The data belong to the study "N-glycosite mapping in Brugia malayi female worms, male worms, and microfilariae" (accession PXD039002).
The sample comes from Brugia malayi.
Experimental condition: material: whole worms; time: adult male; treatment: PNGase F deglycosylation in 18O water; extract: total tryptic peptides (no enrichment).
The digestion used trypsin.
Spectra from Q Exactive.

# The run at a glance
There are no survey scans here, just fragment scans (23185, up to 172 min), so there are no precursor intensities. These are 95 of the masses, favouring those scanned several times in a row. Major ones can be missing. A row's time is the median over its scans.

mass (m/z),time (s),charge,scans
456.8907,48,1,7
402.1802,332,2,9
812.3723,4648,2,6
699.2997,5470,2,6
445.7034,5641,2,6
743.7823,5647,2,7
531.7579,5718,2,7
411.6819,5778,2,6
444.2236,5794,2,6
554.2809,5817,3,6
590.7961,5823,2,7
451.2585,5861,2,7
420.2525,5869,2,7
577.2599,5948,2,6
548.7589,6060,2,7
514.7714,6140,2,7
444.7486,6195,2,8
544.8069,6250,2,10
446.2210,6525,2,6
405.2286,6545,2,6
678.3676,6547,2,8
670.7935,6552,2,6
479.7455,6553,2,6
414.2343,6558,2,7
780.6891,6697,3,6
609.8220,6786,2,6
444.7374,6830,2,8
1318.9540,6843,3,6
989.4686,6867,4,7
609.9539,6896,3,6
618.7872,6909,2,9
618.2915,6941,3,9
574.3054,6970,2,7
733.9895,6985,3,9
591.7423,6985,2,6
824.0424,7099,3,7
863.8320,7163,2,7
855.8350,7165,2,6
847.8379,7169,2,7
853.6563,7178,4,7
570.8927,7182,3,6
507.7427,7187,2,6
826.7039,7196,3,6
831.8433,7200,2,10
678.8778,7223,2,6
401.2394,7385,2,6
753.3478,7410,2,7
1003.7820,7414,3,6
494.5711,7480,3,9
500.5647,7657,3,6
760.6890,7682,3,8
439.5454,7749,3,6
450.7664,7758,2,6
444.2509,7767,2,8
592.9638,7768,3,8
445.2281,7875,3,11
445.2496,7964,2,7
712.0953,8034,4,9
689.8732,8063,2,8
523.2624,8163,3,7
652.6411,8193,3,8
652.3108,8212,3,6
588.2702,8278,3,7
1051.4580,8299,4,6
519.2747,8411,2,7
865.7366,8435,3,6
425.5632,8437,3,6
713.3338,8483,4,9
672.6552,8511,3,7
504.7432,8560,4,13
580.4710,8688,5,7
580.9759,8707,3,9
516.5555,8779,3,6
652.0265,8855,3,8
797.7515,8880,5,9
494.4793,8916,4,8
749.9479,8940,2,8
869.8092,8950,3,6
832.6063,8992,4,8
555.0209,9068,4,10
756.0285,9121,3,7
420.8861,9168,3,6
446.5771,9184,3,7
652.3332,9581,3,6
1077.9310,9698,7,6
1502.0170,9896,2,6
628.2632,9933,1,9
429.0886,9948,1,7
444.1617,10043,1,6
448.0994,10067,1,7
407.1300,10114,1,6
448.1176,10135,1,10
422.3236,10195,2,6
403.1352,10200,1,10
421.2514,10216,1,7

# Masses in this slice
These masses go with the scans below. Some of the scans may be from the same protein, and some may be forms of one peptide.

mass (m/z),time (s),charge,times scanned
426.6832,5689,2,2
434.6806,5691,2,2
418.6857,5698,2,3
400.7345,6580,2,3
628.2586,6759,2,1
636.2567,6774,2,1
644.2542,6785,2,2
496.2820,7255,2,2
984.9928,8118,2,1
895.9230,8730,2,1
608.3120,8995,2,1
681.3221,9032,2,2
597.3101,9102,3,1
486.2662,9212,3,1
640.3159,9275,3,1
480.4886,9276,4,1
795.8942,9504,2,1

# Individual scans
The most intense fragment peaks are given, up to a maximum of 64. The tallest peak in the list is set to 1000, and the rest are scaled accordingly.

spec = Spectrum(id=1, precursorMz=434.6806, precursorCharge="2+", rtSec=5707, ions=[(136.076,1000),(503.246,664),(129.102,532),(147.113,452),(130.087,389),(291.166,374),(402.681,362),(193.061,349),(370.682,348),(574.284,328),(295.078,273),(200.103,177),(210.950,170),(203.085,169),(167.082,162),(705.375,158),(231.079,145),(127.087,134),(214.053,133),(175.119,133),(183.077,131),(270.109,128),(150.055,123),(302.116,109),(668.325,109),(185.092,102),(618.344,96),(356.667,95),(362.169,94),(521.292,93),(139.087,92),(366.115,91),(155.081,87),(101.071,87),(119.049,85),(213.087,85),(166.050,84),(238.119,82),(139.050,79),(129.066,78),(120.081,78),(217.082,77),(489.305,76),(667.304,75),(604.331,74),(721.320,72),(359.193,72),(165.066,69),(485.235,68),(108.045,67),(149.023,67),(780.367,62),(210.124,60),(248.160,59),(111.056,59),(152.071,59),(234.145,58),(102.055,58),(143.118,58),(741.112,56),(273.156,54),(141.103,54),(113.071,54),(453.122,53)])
Best candidate: M[Oxidation]M[Oxidation]APDGSK
Conf.: confident, 99%
Protein: 2,3-bisphosphoglycerate-independent phosphoglycerate mutase (ipgm-1, Q4VWF8)
Marked peaks: 129.102: y1-H2O | 130.087: y1-NH3 | 147.113: y1 | 231.079: b2-CH4SO | 234.145: y2 | 270.109: int(PDG) | 273.156: y3-H2O | 291.166: y3 | 295.078: b2 | 302.116: b3-CH4SO | 366.115: b3 | 402.681: precursor-CH4SO^2+ | 485.235: y5-H2O | 503.246: y5 | 574.284: y6 | 721.320: y7

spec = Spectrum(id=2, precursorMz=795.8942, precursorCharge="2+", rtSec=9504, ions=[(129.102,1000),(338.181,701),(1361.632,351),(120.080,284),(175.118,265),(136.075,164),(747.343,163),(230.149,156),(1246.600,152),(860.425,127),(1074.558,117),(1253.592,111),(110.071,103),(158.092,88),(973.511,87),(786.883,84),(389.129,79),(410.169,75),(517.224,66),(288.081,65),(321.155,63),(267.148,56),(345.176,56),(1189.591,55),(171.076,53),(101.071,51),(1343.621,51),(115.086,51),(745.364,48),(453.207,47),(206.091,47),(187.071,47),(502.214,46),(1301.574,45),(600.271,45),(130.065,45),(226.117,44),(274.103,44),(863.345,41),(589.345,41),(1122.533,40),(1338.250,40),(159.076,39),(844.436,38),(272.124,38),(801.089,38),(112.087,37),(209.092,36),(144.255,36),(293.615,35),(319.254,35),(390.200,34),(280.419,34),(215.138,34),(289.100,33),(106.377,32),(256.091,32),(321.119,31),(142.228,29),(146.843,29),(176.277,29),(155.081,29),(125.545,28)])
Best candidate: TKDGDTLIFFDYR
Conf.: confident, 99%
Protein: 2,3-bisphosphoglycerate-independent phosphoglycerate mutase (ipgm-1, Q4VWF8)
Marked peaks: 112.087: immonium R-NH3 | 120.080: immonium F | 136.075: immonium Y | 158.092: y1-NH3 | 175.118: y1 | 215.138: int(TL) | 230.149: b2 | 256.091: int(GDT-H2O) | 274.103: int(GDT) | 288.081: int(DGD) | 321.155: y2-NH3 | 338.181: y2 | 345.176: b3 | 389.129: int(DGDT) | 410.169: int(FFD) | 453.207: y3 | 517.224: b5 | 600.271: y4 | 745.364: y12^2+ | 747.343: y5 | 786.883: precursor-H2O^2+ | 844.436: b8 | 860.425: y6 | 973.511: y7 | 1074.558: y8 | 1189.591: y9 | 1246.600: y10 | 1253.592: b11 | 1343.621: y11-H2O | 1361.632: y11

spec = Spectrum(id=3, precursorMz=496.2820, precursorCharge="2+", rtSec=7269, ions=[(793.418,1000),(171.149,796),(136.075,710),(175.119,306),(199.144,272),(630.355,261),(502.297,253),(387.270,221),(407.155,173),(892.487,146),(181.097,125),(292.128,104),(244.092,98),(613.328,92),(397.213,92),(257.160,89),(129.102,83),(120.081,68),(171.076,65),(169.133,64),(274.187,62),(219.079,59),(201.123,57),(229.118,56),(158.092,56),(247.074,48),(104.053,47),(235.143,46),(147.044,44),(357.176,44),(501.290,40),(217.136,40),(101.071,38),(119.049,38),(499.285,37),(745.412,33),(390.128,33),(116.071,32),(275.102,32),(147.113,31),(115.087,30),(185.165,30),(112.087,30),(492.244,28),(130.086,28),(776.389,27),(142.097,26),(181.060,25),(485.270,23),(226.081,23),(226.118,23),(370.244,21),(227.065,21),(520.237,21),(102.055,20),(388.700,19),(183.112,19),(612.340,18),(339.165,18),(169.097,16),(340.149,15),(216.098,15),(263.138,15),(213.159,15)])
Best candidate: VVYQDIVR
Conf.: confident, 99%
Protein: 2,3-bisphosphoglycerate-independent phosphoglycerate mutase (ipgm-1, Q4VWF8)
Marked peaks: 101.071: immonium Q | 112.087: immonium R-NH3 | 136.075: immonium Y | 158.092: y1-NH3 | 171.149: a2 | 175.119: y1 | 185.165: int(IV-CO) | 199.144: b2 | 201.123: int(DI-CO) | 213.159: int(IV) | 216.098: int(QD-CO) | 229.118: int(DI) | 235.143: int(VY-CO) | 244.092: int(QD) | 257.160: y2-NH3 | 263.138: int(VY) | 274.187: y2 | 292.128: int(YQ) | 357.176: int(QDI) | 370.244: y3-NH3 | 387.270: y3 | 388.700: y6-NH3^2+ | 397.213: y6^2+ | 407.155: int(YQD) | 485.270: y4-NH3 | 502.297: y4 | 520.237: int(YQDI) | 612.340: y5-H2O | 613.328: y5-NH3 | 630.355: y5 | 776.389: y6-NH3 | 793.418: y6 | 892.487: y7

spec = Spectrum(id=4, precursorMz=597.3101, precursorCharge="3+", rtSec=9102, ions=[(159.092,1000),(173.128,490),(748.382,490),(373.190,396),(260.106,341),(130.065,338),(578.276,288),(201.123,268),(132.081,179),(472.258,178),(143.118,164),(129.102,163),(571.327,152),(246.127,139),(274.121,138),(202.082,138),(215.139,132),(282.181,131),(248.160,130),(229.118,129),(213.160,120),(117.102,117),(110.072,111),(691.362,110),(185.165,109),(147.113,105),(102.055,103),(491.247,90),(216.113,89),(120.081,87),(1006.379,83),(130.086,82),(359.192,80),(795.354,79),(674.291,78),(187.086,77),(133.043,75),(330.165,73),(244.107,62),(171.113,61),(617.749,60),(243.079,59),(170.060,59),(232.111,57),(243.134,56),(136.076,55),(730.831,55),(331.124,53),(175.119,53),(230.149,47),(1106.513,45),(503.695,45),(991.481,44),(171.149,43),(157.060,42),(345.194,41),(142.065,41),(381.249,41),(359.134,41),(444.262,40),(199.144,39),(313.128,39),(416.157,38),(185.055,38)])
Best candidate: VC[Carbamidomethyl]LVVIDGWGISNETK
Conf.: confident, 99%
Protein: 2,3-bisphosphoglycerate-independent phosphoglycerate mutase (ipgm-1, Q4VWF8)
Marked peaks: 102.055: immonium E | 129.102: y1-H2O | 130.086: y1-NH3 | 133.043: immonium C(cam) | 143.118: int(GI-CO) | 147.113: y1 | 159.092: immonium W | 171.113: int(GI) | 171.149: int(VV-CO) | 173.128: int(IS-CO) | 185.165: int(LV-CO) | 199.144: int(VV) | 201.123: int(IS) | 202.082: int(SN) | 213.160: int(LV) | 216.113: int(GW-CO) | 229.118: int(ID) | 230.149: y2-H2O | 232.111: a2 | 244.107: int(GW) | 246.127: y4^2+ | 248.160: y2 | 260.106: b2 | 274.121: int(C[Carbamidomethyl]L) | 331.124: int(SNE) | 345.194: a3 | 359.134: int(DGW) | 359.192: y3-H2O | 373.190: b3 | 416.157: int(DGWG) | 444.262: a4 | 472.258: b4 | 491.247: y4 | 571.327: b5 | 578.276: y5 | 691.362: y6 | 748.382: y7 | 991.481: y9 | 1106.513: y10

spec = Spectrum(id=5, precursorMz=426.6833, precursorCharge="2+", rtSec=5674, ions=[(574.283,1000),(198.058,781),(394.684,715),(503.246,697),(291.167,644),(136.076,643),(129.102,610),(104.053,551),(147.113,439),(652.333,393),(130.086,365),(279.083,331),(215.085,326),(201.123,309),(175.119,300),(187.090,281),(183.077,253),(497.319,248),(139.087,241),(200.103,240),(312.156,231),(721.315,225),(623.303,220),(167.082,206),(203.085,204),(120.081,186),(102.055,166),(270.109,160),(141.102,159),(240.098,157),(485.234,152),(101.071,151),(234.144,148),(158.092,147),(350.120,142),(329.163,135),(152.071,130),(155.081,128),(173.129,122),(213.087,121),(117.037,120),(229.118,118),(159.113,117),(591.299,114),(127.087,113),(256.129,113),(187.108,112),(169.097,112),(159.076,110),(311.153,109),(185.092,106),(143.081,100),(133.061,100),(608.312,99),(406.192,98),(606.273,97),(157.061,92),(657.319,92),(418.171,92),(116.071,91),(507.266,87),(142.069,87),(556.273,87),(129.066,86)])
Compared with scan 1, the neutral mass is about 15.99 Da lighter. Shared peaks include scan 1's y1, y2, y3, y5, y6 and y7. Moved by the same mass: that scan's b2 to 279.083, b3 to 350.120.
Best candidate: MM[Oxidation]APDGSK
Conf.: probable, 90%
Also possible: M[Oxidation]MAPDGSK - unlikely, 10%
The doubt is over which residue is modified.
Protein: 2,3-bisphosphoglycerate-independent phosphoglycerate mutase (ipgm-1, Q4VWF8)
Marked peaks (top candidate): 104.053: immonium M | 129.102: y1-H2O | 130.086: y1-NH3 | 147.113: y1 | 215.085: b2-CH4SO | 234.144: y2 | 270.109: int(PDG) | 279.083: b2 | 291.167: y3 | 350.120: b3 | 394.684: precursor-CH4SO^2+ | 406.192: y4 | 418.171: precursor-NH3^2+ | 485.234: y5-H2O | 503.246: y5 | 556.273: y6-H2O | 574.283: y6 | 657.319: y7-CH4SO | 721.315: y7

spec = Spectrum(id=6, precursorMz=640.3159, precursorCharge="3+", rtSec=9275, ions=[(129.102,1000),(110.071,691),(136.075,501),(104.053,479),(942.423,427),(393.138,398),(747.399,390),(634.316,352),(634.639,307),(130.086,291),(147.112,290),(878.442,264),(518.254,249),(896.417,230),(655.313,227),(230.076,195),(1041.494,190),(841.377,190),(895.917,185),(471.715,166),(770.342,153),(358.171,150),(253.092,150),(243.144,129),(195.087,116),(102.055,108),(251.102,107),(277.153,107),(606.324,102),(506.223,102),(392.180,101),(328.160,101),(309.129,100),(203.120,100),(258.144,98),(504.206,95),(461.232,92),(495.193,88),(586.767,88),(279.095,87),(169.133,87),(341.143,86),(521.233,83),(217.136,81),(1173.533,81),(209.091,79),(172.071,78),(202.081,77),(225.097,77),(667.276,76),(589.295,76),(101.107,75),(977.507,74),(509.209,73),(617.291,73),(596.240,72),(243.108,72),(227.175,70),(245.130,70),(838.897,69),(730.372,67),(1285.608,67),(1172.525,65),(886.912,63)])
Best candidate: KNDYILMVTADHGNAEK
Conf.: confident, 99%
Protein: 2,3-bisphosphoglycerate-independent phosphoglycerate mutase (ipgm-1, Q4VWF8)
Marked peaks: 101.107: a1 | 102.055: immonium E | 104.053: immonium M | 110.071: immonium H | 129.102: y1-H2O | 130.086: y1-NH3 | 136.075: immonium Y | 147.112: y1 | 172.071: int(GN) | 195.087: int(HG) | 202.081: int(ND-CO) | 217.136: int(LM-CO) | 225.097: int(DH-CO) | 227.175: int(IL) | 230.076: int(ND) | 243.108: int(GNA) | 243.144: b2 | 245.130: int(LM) | 251.102: int(DY-CO) | 253.092: int(DH) | 258.144: y2-H2O | 277.153: int(YI) | 279.095: int(DY) | 309.129: int(HGN) | 328.160: y6^2+ | 341.143: b3-NH3 | 358.171: b3 | 392.180: int(DYI) | 393.138: int(NDY) | 461.232: y4 | 471.715: y9^2+ | 504.206: b4-NH3 | 506.223: int(NDYI) | 518.254: y5 | 521.233: b4 | 586.767: y11^2+ | 606.324: a5 | 617.291: b5-NH3 | 634.316: b5 | 634.639: precursor-NH3^3+ | 655.313: y6 | 730.372: b6-NH3 | 747.399: b6 | 770.342: y7 | 838.897: y15^2+ | 841.377: y8 | 878.442: b7 | 886.912: b16^2+ | 895.917: y16^2+ | 896.417: y16^2+ isotope | 942.423: y9 | 977.507: b8 | 1041.494: y10 | 1172.525: y11 | 1173.533: y11 isotope | 1285.608: y12

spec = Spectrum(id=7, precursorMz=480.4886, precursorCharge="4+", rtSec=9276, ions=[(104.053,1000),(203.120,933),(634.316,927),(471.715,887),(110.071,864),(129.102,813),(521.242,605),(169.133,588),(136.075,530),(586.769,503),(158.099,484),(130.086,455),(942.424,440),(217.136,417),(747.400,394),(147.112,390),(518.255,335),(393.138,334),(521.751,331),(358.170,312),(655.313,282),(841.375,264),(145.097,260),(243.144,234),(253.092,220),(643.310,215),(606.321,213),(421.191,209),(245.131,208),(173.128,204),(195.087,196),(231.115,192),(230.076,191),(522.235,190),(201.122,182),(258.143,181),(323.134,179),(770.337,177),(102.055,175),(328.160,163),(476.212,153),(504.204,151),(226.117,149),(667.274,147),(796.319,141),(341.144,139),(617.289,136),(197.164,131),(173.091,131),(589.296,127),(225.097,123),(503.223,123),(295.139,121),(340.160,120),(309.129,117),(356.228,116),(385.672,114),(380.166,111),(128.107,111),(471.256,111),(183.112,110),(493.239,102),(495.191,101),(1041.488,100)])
The same neutral mass as scan 6, at another charge and at about the same time. Recurring here: scan 6's y6, y6^2+, y7, y8, y9, y9^2+, y10 and y11^2+.
Best candidate: KNDYILMVTADHGNAEK
Conf.: confident, 99%
Protein: 2,3-bisphosphoglycerate-independent phosphoglycerate mutase (ipgm-1, Q4VWF8)
Marked peaks: 102.055: immonium E | 104.053: immonium M | 110.071: immonium H | 129.102: y1-H2O | 130.086: y1-NH3 | 136.075: immonium Y | 145.097: int(TA-CO) | 147.112: y1 | 173.091: int(TA) | 173.128: int(VT-CO) | 183.112: int(VT-H2O) | 195.087: int(HG) | 201.122: int(VT) | 203.120: int(MV-CO) | 217.136: int(LM-CO) | 225.097: int(DH-CO) | 226.117: b2-NH3 | 230.076: int(ND) | 231.115: int(MV) | 243.144: b2 | 245.131: int(LM) | 253.092: int(DH) | 258.143: y2-H2O | 309.129: int(HGN) | 328.160: y6^2+ | 340.160: b3-H2O | 341.144: b3-NH3 | 358.170: b3 | 380.166: int(HGNA) | 385.672: y7^2+ | 393.138: int(NDY) | 421.191: y8^2+ | 471.715: y9^2+ | 503.223: b4-H2O | 504.204: b4-NH3 | 518.255: y5 | 586.769: y11^2+ | 606.321: a5 | 617.289: b5-NH3 | 634.316: b5 | 643.310: y12^2+ | 655.313: y6 | 747.400: b6 | 770.337: y7 | 841.375: y8 | 942.424: y9 | 1041.488: y10

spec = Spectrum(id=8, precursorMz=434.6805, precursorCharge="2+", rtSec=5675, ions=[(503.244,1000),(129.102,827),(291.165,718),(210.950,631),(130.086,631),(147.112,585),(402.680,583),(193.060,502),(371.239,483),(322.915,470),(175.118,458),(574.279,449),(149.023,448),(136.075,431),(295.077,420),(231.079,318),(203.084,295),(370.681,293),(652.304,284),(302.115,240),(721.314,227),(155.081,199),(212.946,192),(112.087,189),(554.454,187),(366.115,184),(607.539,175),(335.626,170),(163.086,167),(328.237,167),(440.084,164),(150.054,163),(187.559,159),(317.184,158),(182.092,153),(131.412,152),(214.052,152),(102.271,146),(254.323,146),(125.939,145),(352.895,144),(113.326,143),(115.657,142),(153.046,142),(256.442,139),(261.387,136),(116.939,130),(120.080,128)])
Same precursor as scan 1. The peaks in common include scan 1's b2, b3, y1, y3, y5, y6 and y7.
Best candidate: M[Oxidation]M[Oxidation]APDGSK
Conf.: confident, 99%
Protein: 2,3-bisphosphoglycerate-independent phosphoglycerate mutase (ipgm-1, Q4VWF8)
Marked peaks: 129.102: y1-H2O | 130.086: y1-NH3 | 147.112: y1 | 231.079: b2-CH4SO | 291.165: y3 | 295.077: b2 | 302.115: b3-CH4SO | 366.115: b3 | 402.680: precursor-CH4SO^2+ | 503.244: y5 | 574.279: y6 | 721.314: y7

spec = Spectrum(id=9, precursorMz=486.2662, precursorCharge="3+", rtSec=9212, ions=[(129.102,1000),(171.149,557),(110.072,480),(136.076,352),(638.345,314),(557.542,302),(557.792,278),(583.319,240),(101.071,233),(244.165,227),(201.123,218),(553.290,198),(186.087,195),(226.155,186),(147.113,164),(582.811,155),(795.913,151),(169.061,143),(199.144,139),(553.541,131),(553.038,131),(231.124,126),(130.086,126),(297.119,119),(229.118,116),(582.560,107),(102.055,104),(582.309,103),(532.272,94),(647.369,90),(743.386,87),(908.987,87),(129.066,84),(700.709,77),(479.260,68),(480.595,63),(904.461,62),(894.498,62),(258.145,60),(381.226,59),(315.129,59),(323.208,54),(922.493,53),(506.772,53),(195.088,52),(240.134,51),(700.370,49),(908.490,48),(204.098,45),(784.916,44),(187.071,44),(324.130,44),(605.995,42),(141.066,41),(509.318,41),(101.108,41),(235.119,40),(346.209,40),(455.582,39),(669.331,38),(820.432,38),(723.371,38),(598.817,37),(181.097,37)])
Best candidate: YKDLNSNIKHPK
Conf.: likely, 80%
Protein: 2,3-bisphosphoglycerate-independent phosphoglycerate mutase (ipgm-1, Q4VWF8), if the peptide is right
Marked peaks: 101.108: immonium K | 110.072: immonium H | 129.102: y1-H2O | 130.086: y1-NH3 | 136.076: immonium Y | 147.113: y1 | 204.098: b3^2+ | 226.155: y2-H2O | 244.165: y2 | 381.226: y3 | 480.595: precursor-NH3^3+ | 509.318: y4 | 583.319: y10^2+ | 647.369: y11^2+

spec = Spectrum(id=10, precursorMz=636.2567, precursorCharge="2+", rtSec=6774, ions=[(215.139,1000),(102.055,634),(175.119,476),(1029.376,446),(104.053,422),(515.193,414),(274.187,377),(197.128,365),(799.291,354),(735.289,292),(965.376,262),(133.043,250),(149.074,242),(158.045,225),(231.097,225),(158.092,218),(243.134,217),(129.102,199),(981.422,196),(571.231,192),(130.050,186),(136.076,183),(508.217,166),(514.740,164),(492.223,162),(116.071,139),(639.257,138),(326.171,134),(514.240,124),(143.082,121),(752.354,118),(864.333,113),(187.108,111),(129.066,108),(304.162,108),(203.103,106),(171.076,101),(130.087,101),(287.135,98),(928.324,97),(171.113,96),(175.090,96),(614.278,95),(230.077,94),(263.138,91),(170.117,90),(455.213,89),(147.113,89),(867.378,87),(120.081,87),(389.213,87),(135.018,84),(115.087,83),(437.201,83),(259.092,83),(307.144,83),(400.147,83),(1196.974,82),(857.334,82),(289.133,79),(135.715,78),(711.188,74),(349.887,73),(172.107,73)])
Best candidate: EITEC[Carbamidomethyl]M[Oxidation]GMER
Conf.: likely, 80%
Also possible: EITEC[Carbamidomethyl]MGM[Oxidation]ER - unlikely, 20%
The doubt is over which residue is modified.
Protein: 2,3-bisphosphoglycerate-independent phosphoglycerate mutase (ipgm-1, Q4VWF8)
Marked peaks (top candidate): 102.055: a1 | 104.053: immonium M | 133.043: immonium C(cam) | 158.092: y1-NH3 | 175.119: y1 | 203.103: int(TE-CO) | 215.139: a2 | 231.097: int(TE) | 243.134: b2 | 287.135: y2-NH3 | 304.162: y2 | 326.171: b3-H2O | 400.147: y6^2+ | 455.213: b4-H2O | 492.223: y4 | 515.193: y8^2+ | 639.257: y5 | 735.289: y6-CH4SO | 799.291: y6 | 864.333: y7-CH4SO | 928.324: y7 | 965.376: y8-CH4SO | 1029.376: y8

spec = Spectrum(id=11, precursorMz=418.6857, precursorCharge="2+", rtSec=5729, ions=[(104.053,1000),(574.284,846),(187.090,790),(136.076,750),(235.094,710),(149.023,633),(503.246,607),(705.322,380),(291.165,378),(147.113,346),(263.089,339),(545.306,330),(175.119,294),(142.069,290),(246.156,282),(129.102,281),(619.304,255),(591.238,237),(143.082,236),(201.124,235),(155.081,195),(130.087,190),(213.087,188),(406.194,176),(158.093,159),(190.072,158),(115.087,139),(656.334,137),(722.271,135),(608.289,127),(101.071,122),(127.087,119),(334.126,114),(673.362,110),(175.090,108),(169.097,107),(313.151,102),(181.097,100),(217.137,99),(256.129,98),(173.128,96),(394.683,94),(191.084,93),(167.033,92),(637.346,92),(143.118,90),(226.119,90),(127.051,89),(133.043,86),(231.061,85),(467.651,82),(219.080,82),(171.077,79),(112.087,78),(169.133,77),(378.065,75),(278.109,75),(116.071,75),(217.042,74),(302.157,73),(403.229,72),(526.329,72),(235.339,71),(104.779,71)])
Against scan 5, this peptide measures about 16.00 Da lighter. Recurring here: scan 5's y1, y3, y4, y5 and y6. Moved by the same mass: scan 5's b2 to 263.089, b3 to 334.126, y7 to 705.322.
Best candidate: MMAPDGSK
Conf.: confident, 99%
Protein: 2,3-bisphosphoglycerate-independent phosphoglycerate mutase (ipgm-1, Q4VWF8)
Marked peaks: 104.053: immonium M | 129.102: y1-H2O | 130.087: y1-NH3 | 147.113: y1 | 235.094: a2 | 263.089: b2 | 291.165: y3 | 334.126: b3 | 406.194: y4 | 503.246: y5 | 574.284: y6 | 705.322: y7

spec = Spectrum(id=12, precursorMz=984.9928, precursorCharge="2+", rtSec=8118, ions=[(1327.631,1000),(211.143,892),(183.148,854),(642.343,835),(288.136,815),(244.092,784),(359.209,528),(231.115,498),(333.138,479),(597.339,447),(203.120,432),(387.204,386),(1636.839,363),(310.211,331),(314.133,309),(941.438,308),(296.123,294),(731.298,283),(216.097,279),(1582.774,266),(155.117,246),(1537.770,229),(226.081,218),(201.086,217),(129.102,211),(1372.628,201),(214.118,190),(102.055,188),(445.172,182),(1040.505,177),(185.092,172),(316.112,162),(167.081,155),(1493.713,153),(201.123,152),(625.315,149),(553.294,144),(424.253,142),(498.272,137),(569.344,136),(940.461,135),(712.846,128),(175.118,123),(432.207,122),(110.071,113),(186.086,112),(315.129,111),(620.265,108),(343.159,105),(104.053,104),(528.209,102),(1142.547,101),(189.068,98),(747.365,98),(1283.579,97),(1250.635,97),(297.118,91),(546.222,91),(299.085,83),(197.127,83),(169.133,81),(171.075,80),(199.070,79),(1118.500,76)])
Best candidate: VMGVPLPSEMTGQPLVNEA
Conf.: probable, 90%
Protein: 2,3-bisphosphoglycerate-independent phosphoglycerate mutase (ipgm-1, Q4VWF8)
Marked peaks: 102.055: immonium E | 104.053: immonium M | 167.081: int(PS-H2O) | 169.133: int(VP-CO) | 183.148: int(PL-CO) | 185.092: int(PS) | 186.086: int(GQ) | 189.068: int(MG) | 197.127: int(VP) | 201.086: y2-H2O | 203.120: a2 | 211.143: int(PL) | 214.118: int(VN) | 216.097: int(NE-CO) | 226.081: int(NE-H2O) | 231.115: b2 | 244.092: int(NE) | 288.136: b3 | 296.123: int(PSE-H2O) | 310.211: int(VPL) | 314.133: int(PSE) | 315.129: y3-H2O | 316.112: y3-NH3 | 333.138: y3 | 343.159: int(VNE) | 359.209: a4 | 387.204: b4 | 424.253: int(PLVN) | 432.207: y4 | 445.172: int(PSEM) | 546.222: int(PSEMT) | 553.294: int(PLVNE) | 569.344: a6 | 597.339: b6 | 625.315: y6-NH3 | 642.343: y6 | 1142.547: b11 | 1327.631: b13 | 1372.628: y13 | 1537.770: b15 | 1582.774: y15 | 1636.839: b16

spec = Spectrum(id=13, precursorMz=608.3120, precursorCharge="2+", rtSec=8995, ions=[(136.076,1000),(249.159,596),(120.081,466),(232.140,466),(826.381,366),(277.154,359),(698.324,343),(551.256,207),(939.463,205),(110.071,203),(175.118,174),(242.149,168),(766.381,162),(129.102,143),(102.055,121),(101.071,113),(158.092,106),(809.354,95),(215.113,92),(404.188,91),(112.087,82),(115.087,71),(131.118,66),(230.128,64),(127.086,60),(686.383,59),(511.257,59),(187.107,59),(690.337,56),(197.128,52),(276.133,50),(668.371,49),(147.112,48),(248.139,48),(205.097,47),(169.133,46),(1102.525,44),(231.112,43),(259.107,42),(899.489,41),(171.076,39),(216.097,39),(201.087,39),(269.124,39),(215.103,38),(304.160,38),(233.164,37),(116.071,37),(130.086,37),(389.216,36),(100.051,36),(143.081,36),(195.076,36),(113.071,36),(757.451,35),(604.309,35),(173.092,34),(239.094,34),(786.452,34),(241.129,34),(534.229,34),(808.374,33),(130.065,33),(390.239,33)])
Best candidate: LYIQFFGDGR
Conf.: confident, 99%
Protein: 2,3-bisphosphoglycerate-independent phosphoglycerate mutase (ipgm-1, Q4VWF8)
Marked peaks: 101.071: immonium Q | 112.087: immonium R-NH3 | 120.081: immonium F | 136.076: immonium Y | 158.092: y1-NH3 | 175.118: y1 | 205.097: int(FG) | 215.113: y2-NH3 | 232.140: y2 | 242.149: int(IQ) | 249.159: a2 | 276.133: y5^2+ | 277.154: b2 | 389.216: int(IQF) | 390.239: b3 | 404.188: y4 | 534.229: y5-NH3 | 551.256: y5 | 698.324: y6 | 808.374: y7-H2O | 809.354: y7-NH3 | 826.381: y7 | 939.463: y8 | 1102.525: y9

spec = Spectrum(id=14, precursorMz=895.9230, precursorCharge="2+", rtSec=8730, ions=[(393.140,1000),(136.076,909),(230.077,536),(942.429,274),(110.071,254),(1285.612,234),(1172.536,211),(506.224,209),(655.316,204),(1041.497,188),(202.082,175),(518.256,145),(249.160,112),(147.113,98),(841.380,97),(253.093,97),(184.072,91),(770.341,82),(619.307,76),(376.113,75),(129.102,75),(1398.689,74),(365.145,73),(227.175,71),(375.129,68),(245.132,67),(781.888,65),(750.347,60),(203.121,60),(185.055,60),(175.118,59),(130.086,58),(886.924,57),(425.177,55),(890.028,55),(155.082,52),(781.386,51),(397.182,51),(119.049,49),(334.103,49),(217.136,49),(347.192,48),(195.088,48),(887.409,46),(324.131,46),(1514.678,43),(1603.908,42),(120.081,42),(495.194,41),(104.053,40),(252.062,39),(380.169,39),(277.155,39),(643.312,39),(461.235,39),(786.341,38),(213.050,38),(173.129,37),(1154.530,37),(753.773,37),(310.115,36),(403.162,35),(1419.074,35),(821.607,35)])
Against scan 7, this peptide measures about 128.09 Da lighter. Shared peaks include that scan's y1, y5, y6, y7, y8, y9, y10 and y12^2+. Shifted by that mass: that scan's b3 to 230.077 (b2 here), b5 to 506.224 (b4 here), b6 to 619.307 (b5 here).
Best candidate: NDYILMVTADHGNAEK
Conf.: confident, 99%
Protein: 2,3-bisphosphoglycerate-independent phosphoglycerate mutase (ipgm-1, Q4VWF8)
Marked peaks: 104.053: immonium M | 110.071: immonium H | 129.102: y1-H2O | 130.086: y1-NH3 | 136.076: immonium Y | 147.113: y1 | 195.088: int(HG) | 202.082: a2 | 213.050: b2-NH3 | 217.136: int(LM-CO) | 227.175: int(IL) | 230.077: b2 | 245.132: int(LM) | 249.160: int(YI-CO) | 253.093: int(DH) | 277.155: int(YI) | 310.115: int(DHG) | 324.131: int(ADH) | 347.192: y3 | 365.145: a3 | 375.129: b3-H2O | 376.113: b3-NH3 | 380.169: int(HGNA) | 393.140: b3 | 425.177: int(TADH) | 461.235: y4 | 506.224: b4 | 518.256: y5 | 619.307: b5 | 643.312: y12^2+ | 655.316: y6 | 750.347: b6 | 770.341: y7 | 781.386: y14^2+ | 781.888: y14^2+ isotope | 841.380: y8 | 886.924: precursor-H2O^2+ | 887.409: precursor-NH3^2+ | 942.429: y9 | 1041.497: y10 | 1154.530: y11-H2O | 1172.536: y11 | 1285.612: y12

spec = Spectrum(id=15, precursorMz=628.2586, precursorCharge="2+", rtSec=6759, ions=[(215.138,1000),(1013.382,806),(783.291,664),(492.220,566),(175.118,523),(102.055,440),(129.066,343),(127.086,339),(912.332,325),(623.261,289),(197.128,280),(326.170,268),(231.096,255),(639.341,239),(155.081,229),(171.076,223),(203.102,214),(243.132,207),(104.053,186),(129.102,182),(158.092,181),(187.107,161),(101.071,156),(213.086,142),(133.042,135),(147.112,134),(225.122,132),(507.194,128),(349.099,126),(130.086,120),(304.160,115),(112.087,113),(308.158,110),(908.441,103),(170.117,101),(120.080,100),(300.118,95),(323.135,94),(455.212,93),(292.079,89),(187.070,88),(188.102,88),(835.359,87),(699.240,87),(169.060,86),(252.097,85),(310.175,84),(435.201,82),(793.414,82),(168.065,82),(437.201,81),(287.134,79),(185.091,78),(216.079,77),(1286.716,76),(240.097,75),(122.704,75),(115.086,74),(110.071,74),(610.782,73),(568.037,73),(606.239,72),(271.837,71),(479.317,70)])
Best candidate: EITEC[Carbamidomethyl]MGMER
Conf.: confident, 99%
Protein: 2,3-bisphosphoglycerate-independent phosphoglycerate mutase (ipgm-1, Q4VWF8)
Marked peaks: 102.055: a1 | 104.053: immonium M | 112.087: immonium R-NH3 | 133.042: immonium C(cam) | 158.092: y1-NH3 | 175.118: y1 | 203.102: int(TE-CO) | 213.086: int(TE-H2O) | 215.138: a2 | 225.122: b2-H2O | 231.096: int(TE) | 243.132: b2 | 287.134: y2-NH3 | 292.079: int(C[Carbamidomethyl]M) | 304.160: y2 | 326.170: b3-H2O | 349.099: int(C[Carbamidomethyl]MG) | 435.201: y3 | 455.212: b4-H2O | 492.220: y4 | 507.194: y8^2+ | 606.239: y5-NH3 | 623.261: y5 | 783.291: y6 | 912.332: y7 | 1013.382: y8

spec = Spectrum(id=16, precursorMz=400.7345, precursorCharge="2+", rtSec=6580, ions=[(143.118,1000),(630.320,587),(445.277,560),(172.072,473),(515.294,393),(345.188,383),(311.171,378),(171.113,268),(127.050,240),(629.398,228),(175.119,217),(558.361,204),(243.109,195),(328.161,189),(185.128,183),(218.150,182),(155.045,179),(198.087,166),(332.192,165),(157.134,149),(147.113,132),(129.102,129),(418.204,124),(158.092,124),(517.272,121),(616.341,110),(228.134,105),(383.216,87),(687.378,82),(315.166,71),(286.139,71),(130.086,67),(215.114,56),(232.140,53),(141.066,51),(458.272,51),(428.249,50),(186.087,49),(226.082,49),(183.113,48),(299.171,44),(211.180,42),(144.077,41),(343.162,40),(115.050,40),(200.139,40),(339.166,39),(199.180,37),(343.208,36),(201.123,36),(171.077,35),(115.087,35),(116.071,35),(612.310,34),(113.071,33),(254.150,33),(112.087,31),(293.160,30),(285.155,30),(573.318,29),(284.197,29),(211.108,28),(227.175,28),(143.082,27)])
Best candidate: GNAILNAK
Conf.: confident, 99%
Protein: 2,3-bisphosphoglycerate-independent phosphoglycerate mutase (ipgm-1, Q4VWF8)
Marked peaks: 129.102: y1-H2O | 130.086: y1-NH3 | 144.077: a2 | 147.113: y1 | 155.045: b2-NH3 | 172.072: b2 | 200.139: y2-H2O | 201.123: y2-NH3 | 215.114: a3 | 218.150: y2 | 226.082: b3-NH3 | 243.109: b3 | 299.171: int(NAI) | 315.166: y3-NH3 | 332.192: y3 | 339.166: b4-NH3 | 428.249: y4-NH3 | 445.277: y4 | 558.361: y5 | 629.398: y6

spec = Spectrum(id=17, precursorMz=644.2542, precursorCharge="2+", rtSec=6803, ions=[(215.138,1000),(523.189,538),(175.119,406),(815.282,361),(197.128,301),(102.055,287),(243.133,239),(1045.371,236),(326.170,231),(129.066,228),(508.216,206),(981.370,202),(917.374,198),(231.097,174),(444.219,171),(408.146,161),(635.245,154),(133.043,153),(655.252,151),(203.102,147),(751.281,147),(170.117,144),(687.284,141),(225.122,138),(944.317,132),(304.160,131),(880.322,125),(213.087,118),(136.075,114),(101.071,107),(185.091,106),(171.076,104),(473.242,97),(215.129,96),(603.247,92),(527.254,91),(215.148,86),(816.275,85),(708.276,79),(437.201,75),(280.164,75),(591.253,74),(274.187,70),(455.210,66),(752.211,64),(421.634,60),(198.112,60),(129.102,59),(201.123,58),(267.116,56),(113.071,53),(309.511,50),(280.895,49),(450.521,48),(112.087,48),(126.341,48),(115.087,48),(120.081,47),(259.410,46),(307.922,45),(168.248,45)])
Against scan 15, this peptide measures about 31.99 Da heavier. The peaks in common include that scan's b2, y1 and y2. Shifted by that mass, divided by the ion's charge: that scan's y5 to 655.252, y6 to 815.282, y7 to 944.317, y8 to 1045.371, y8^2+ to 523.189.
Best candidate: EITEC[Carbamidomethyl]M[Oxidation]GM[Oxidation]ER
Conf.: confident, 99%
Protein: 2,3-bisphosphoglycerate-independent phosphoglycerate mutase (ipgm-1, Q4VWF8)
Marked peaks: 102.055: a1 | 112.087: immonium R-NH3 | 133.043: immonium C(cam) | 175.119: y1 | 203.102: int(TE-CO) | 213.087: int(TE-H2O) | 215.138: a2 | 225.122: b2-H2O | 231.097: int(TE) | 243.133: b2 | 304.160: y2 | 326.170: b3-H2O | 408.146: y6^2+ | 444.219: y4-CH4SO | 455.210: b4-H2O | 508.216: y4 | 523.189: y8^2+ | 591.253: y5-CH4SO | 635.245: precursor-H2O^2+ | 655.252: y5 | 751.281: y6-CH4SO | 815.282: y6 | 880.322: y7-CH4SO | 944.317: y7 | 981.370: y8-CH4SO | 1045.371: y8

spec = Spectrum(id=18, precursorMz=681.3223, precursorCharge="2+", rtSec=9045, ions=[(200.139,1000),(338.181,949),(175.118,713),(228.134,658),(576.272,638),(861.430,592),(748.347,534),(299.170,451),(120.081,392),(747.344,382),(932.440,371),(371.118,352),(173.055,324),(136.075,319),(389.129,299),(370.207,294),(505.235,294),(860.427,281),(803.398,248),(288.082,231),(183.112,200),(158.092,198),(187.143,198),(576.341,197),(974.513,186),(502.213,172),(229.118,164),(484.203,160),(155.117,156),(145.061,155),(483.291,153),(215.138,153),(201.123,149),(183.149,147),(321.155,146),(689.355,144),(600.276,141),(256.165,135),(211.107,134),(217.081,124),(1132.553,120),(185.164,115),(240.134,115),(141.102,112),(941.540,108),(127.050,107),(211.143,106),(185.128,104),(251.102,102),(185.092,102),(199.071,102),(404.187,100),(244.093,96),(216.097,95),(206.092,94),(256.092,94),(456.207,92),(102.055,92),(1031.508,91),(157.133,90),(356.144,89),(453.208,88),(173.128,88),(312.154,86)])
Compared with scan 2, this peptide measures about 229.14 Da lighter. The peaks in common include scan 2's y1, y2, y3, y4, y5 and y6. Shifted by that mass: scan 2's b5 to 288.082 (b3 here).
Best candidate: DGDTLIFFDYR
Conf.: confident, 99%
Protein: 2,3-bisphosphoglycerate-independent phosphoglycerate mutase (ipgm-1, Q4VWF8)
Marked peaks: 120.081: immonium F | 136.075: immonium Y | 145.061: a2 | 158.092: y1-NH3 | 173.055: b2 | 175.118: y1 | 288.082: b3 | 321.155: y2-NH3 | 338.181: y2 | 371.118: b4-H2O | 389.129: b4 | 453.208: y3 | 484.203: b5-H2O | 502.213: b5 | 600.276: y4 | 747.344: y5 | 860.427: y6

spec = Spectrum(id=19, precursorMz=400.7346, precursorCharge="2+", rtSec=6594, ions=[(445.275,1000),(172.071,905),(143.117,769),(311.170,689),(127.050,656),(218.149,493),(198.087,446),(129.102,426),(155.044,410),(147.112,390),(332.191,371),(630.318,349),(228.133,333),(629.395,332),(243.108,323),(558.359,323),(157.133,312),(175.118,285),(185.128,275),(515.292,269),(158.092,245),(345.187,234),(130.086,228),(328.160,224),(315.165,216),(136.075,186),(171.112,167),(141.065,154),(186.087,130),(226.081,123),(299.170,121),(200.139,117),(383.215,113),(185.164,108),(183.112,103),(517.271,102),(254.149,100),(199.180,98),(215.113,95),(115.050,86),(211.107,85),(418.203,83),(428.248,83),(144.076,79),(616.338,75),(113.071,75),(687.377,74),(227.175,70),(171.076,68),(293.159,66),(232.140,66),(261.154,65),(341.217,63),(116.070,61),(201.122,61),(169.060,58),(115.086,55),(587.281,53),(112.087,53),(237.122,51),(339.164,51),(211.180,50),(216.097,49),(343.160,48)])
Same precursor as scan 16 and at about the same time. The peaks in common include that scan's b2, b3, y1, y2, y3, y4, y5 and y6.
Best candidate: GNAILNAK
Conf.: confident, 99%
Protein: 2,3-bisphosphoglycerate-independent phosphoglycerate mutase (ipgm-1, Q4VWF8)
Marked peaks: 129.102: y1-H2O | 130.086: y1-NH3 | 144.076: a2 | 147.112: y1 | 155.044: b2-NH3 | 172.071: b2 | 200.139: y2-H2O | 201.122: y2-NH3 | 215.113: a3 | 218.149: y2 | 226.081: b3-NH3 | 243.108: b3 | 299.170: int(NAI) | 315.165: y3-NH3 | 332.191: y3 | 339.164: b4-NH3 | 341.217: int(ILN) | 428.248: y4-NH3 | 445.275: y4 | 558.359: y5 | 629.395: y6

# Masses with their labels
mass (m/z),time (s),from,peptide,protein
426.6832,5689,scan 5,MM[Oxidation]APDGSK (site uncertain),ipgm-1
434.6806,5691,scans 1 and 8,M[Oxidation]M[Oxidation]APDGSK,ipgm-1
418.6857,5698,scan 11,MMAPDGSK,ipgm-1
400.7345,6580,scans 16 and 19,GNAILNAK,ipgm-1
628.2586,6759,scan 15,EITEC[Carbamidomethyl]MGMER,ipgm-1
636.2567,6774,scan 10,EITEC[Carbamidomethyl]M[Oxidation]GMER (site uncertain),ipgm-1
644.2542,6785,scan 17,EITEC[Carbamidomethyl]M[Oxidation]GM[Oxidation]ER,ipgm-1
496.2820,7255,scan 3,VVYQDIVR,ipgm-1
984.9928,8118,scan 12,VMGVPLPSEMTGQPLVNEA,ipgm-1
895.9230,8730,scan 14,NDYILMVTADHGNAEK,ipgm-1
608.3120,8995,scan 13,LYIQFFGDGR,ipgm-1
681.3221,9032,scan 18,DGDTLIFFDYR,ipgm-1
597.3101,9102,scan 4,VC[Carbamidomethyl]LVVIDGWGISNETK,ipgm-1
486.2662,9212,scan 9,YKDLNSNIKHPK (uncertain),"ipgm-1, if the peptide is right"
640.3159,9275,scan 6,KNDYILMVTADHGNAEK,ipgm-1
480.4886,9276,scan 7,KNDYILMVTADHGNAEK,ipgm-1
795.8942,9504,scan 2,TKDGDTLIFFDYR,ipgm-1

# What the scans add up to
- Scans 1, 2, 3, 4, 5, 6, 7, 8, 10, 11, 12, 13, 14, 15, 16, 17, 18 and 19: 11 peptides of 2,3-bisphosphoglycerate-independent phosphoglycerate mutase (ipgm-1, Q4VWF8). These scans cover residues 8-31, 75-82, 145-154, 247-259, 265-274, 432-456 and 497-515 of its 515 residues. Scan 9 may belong here too.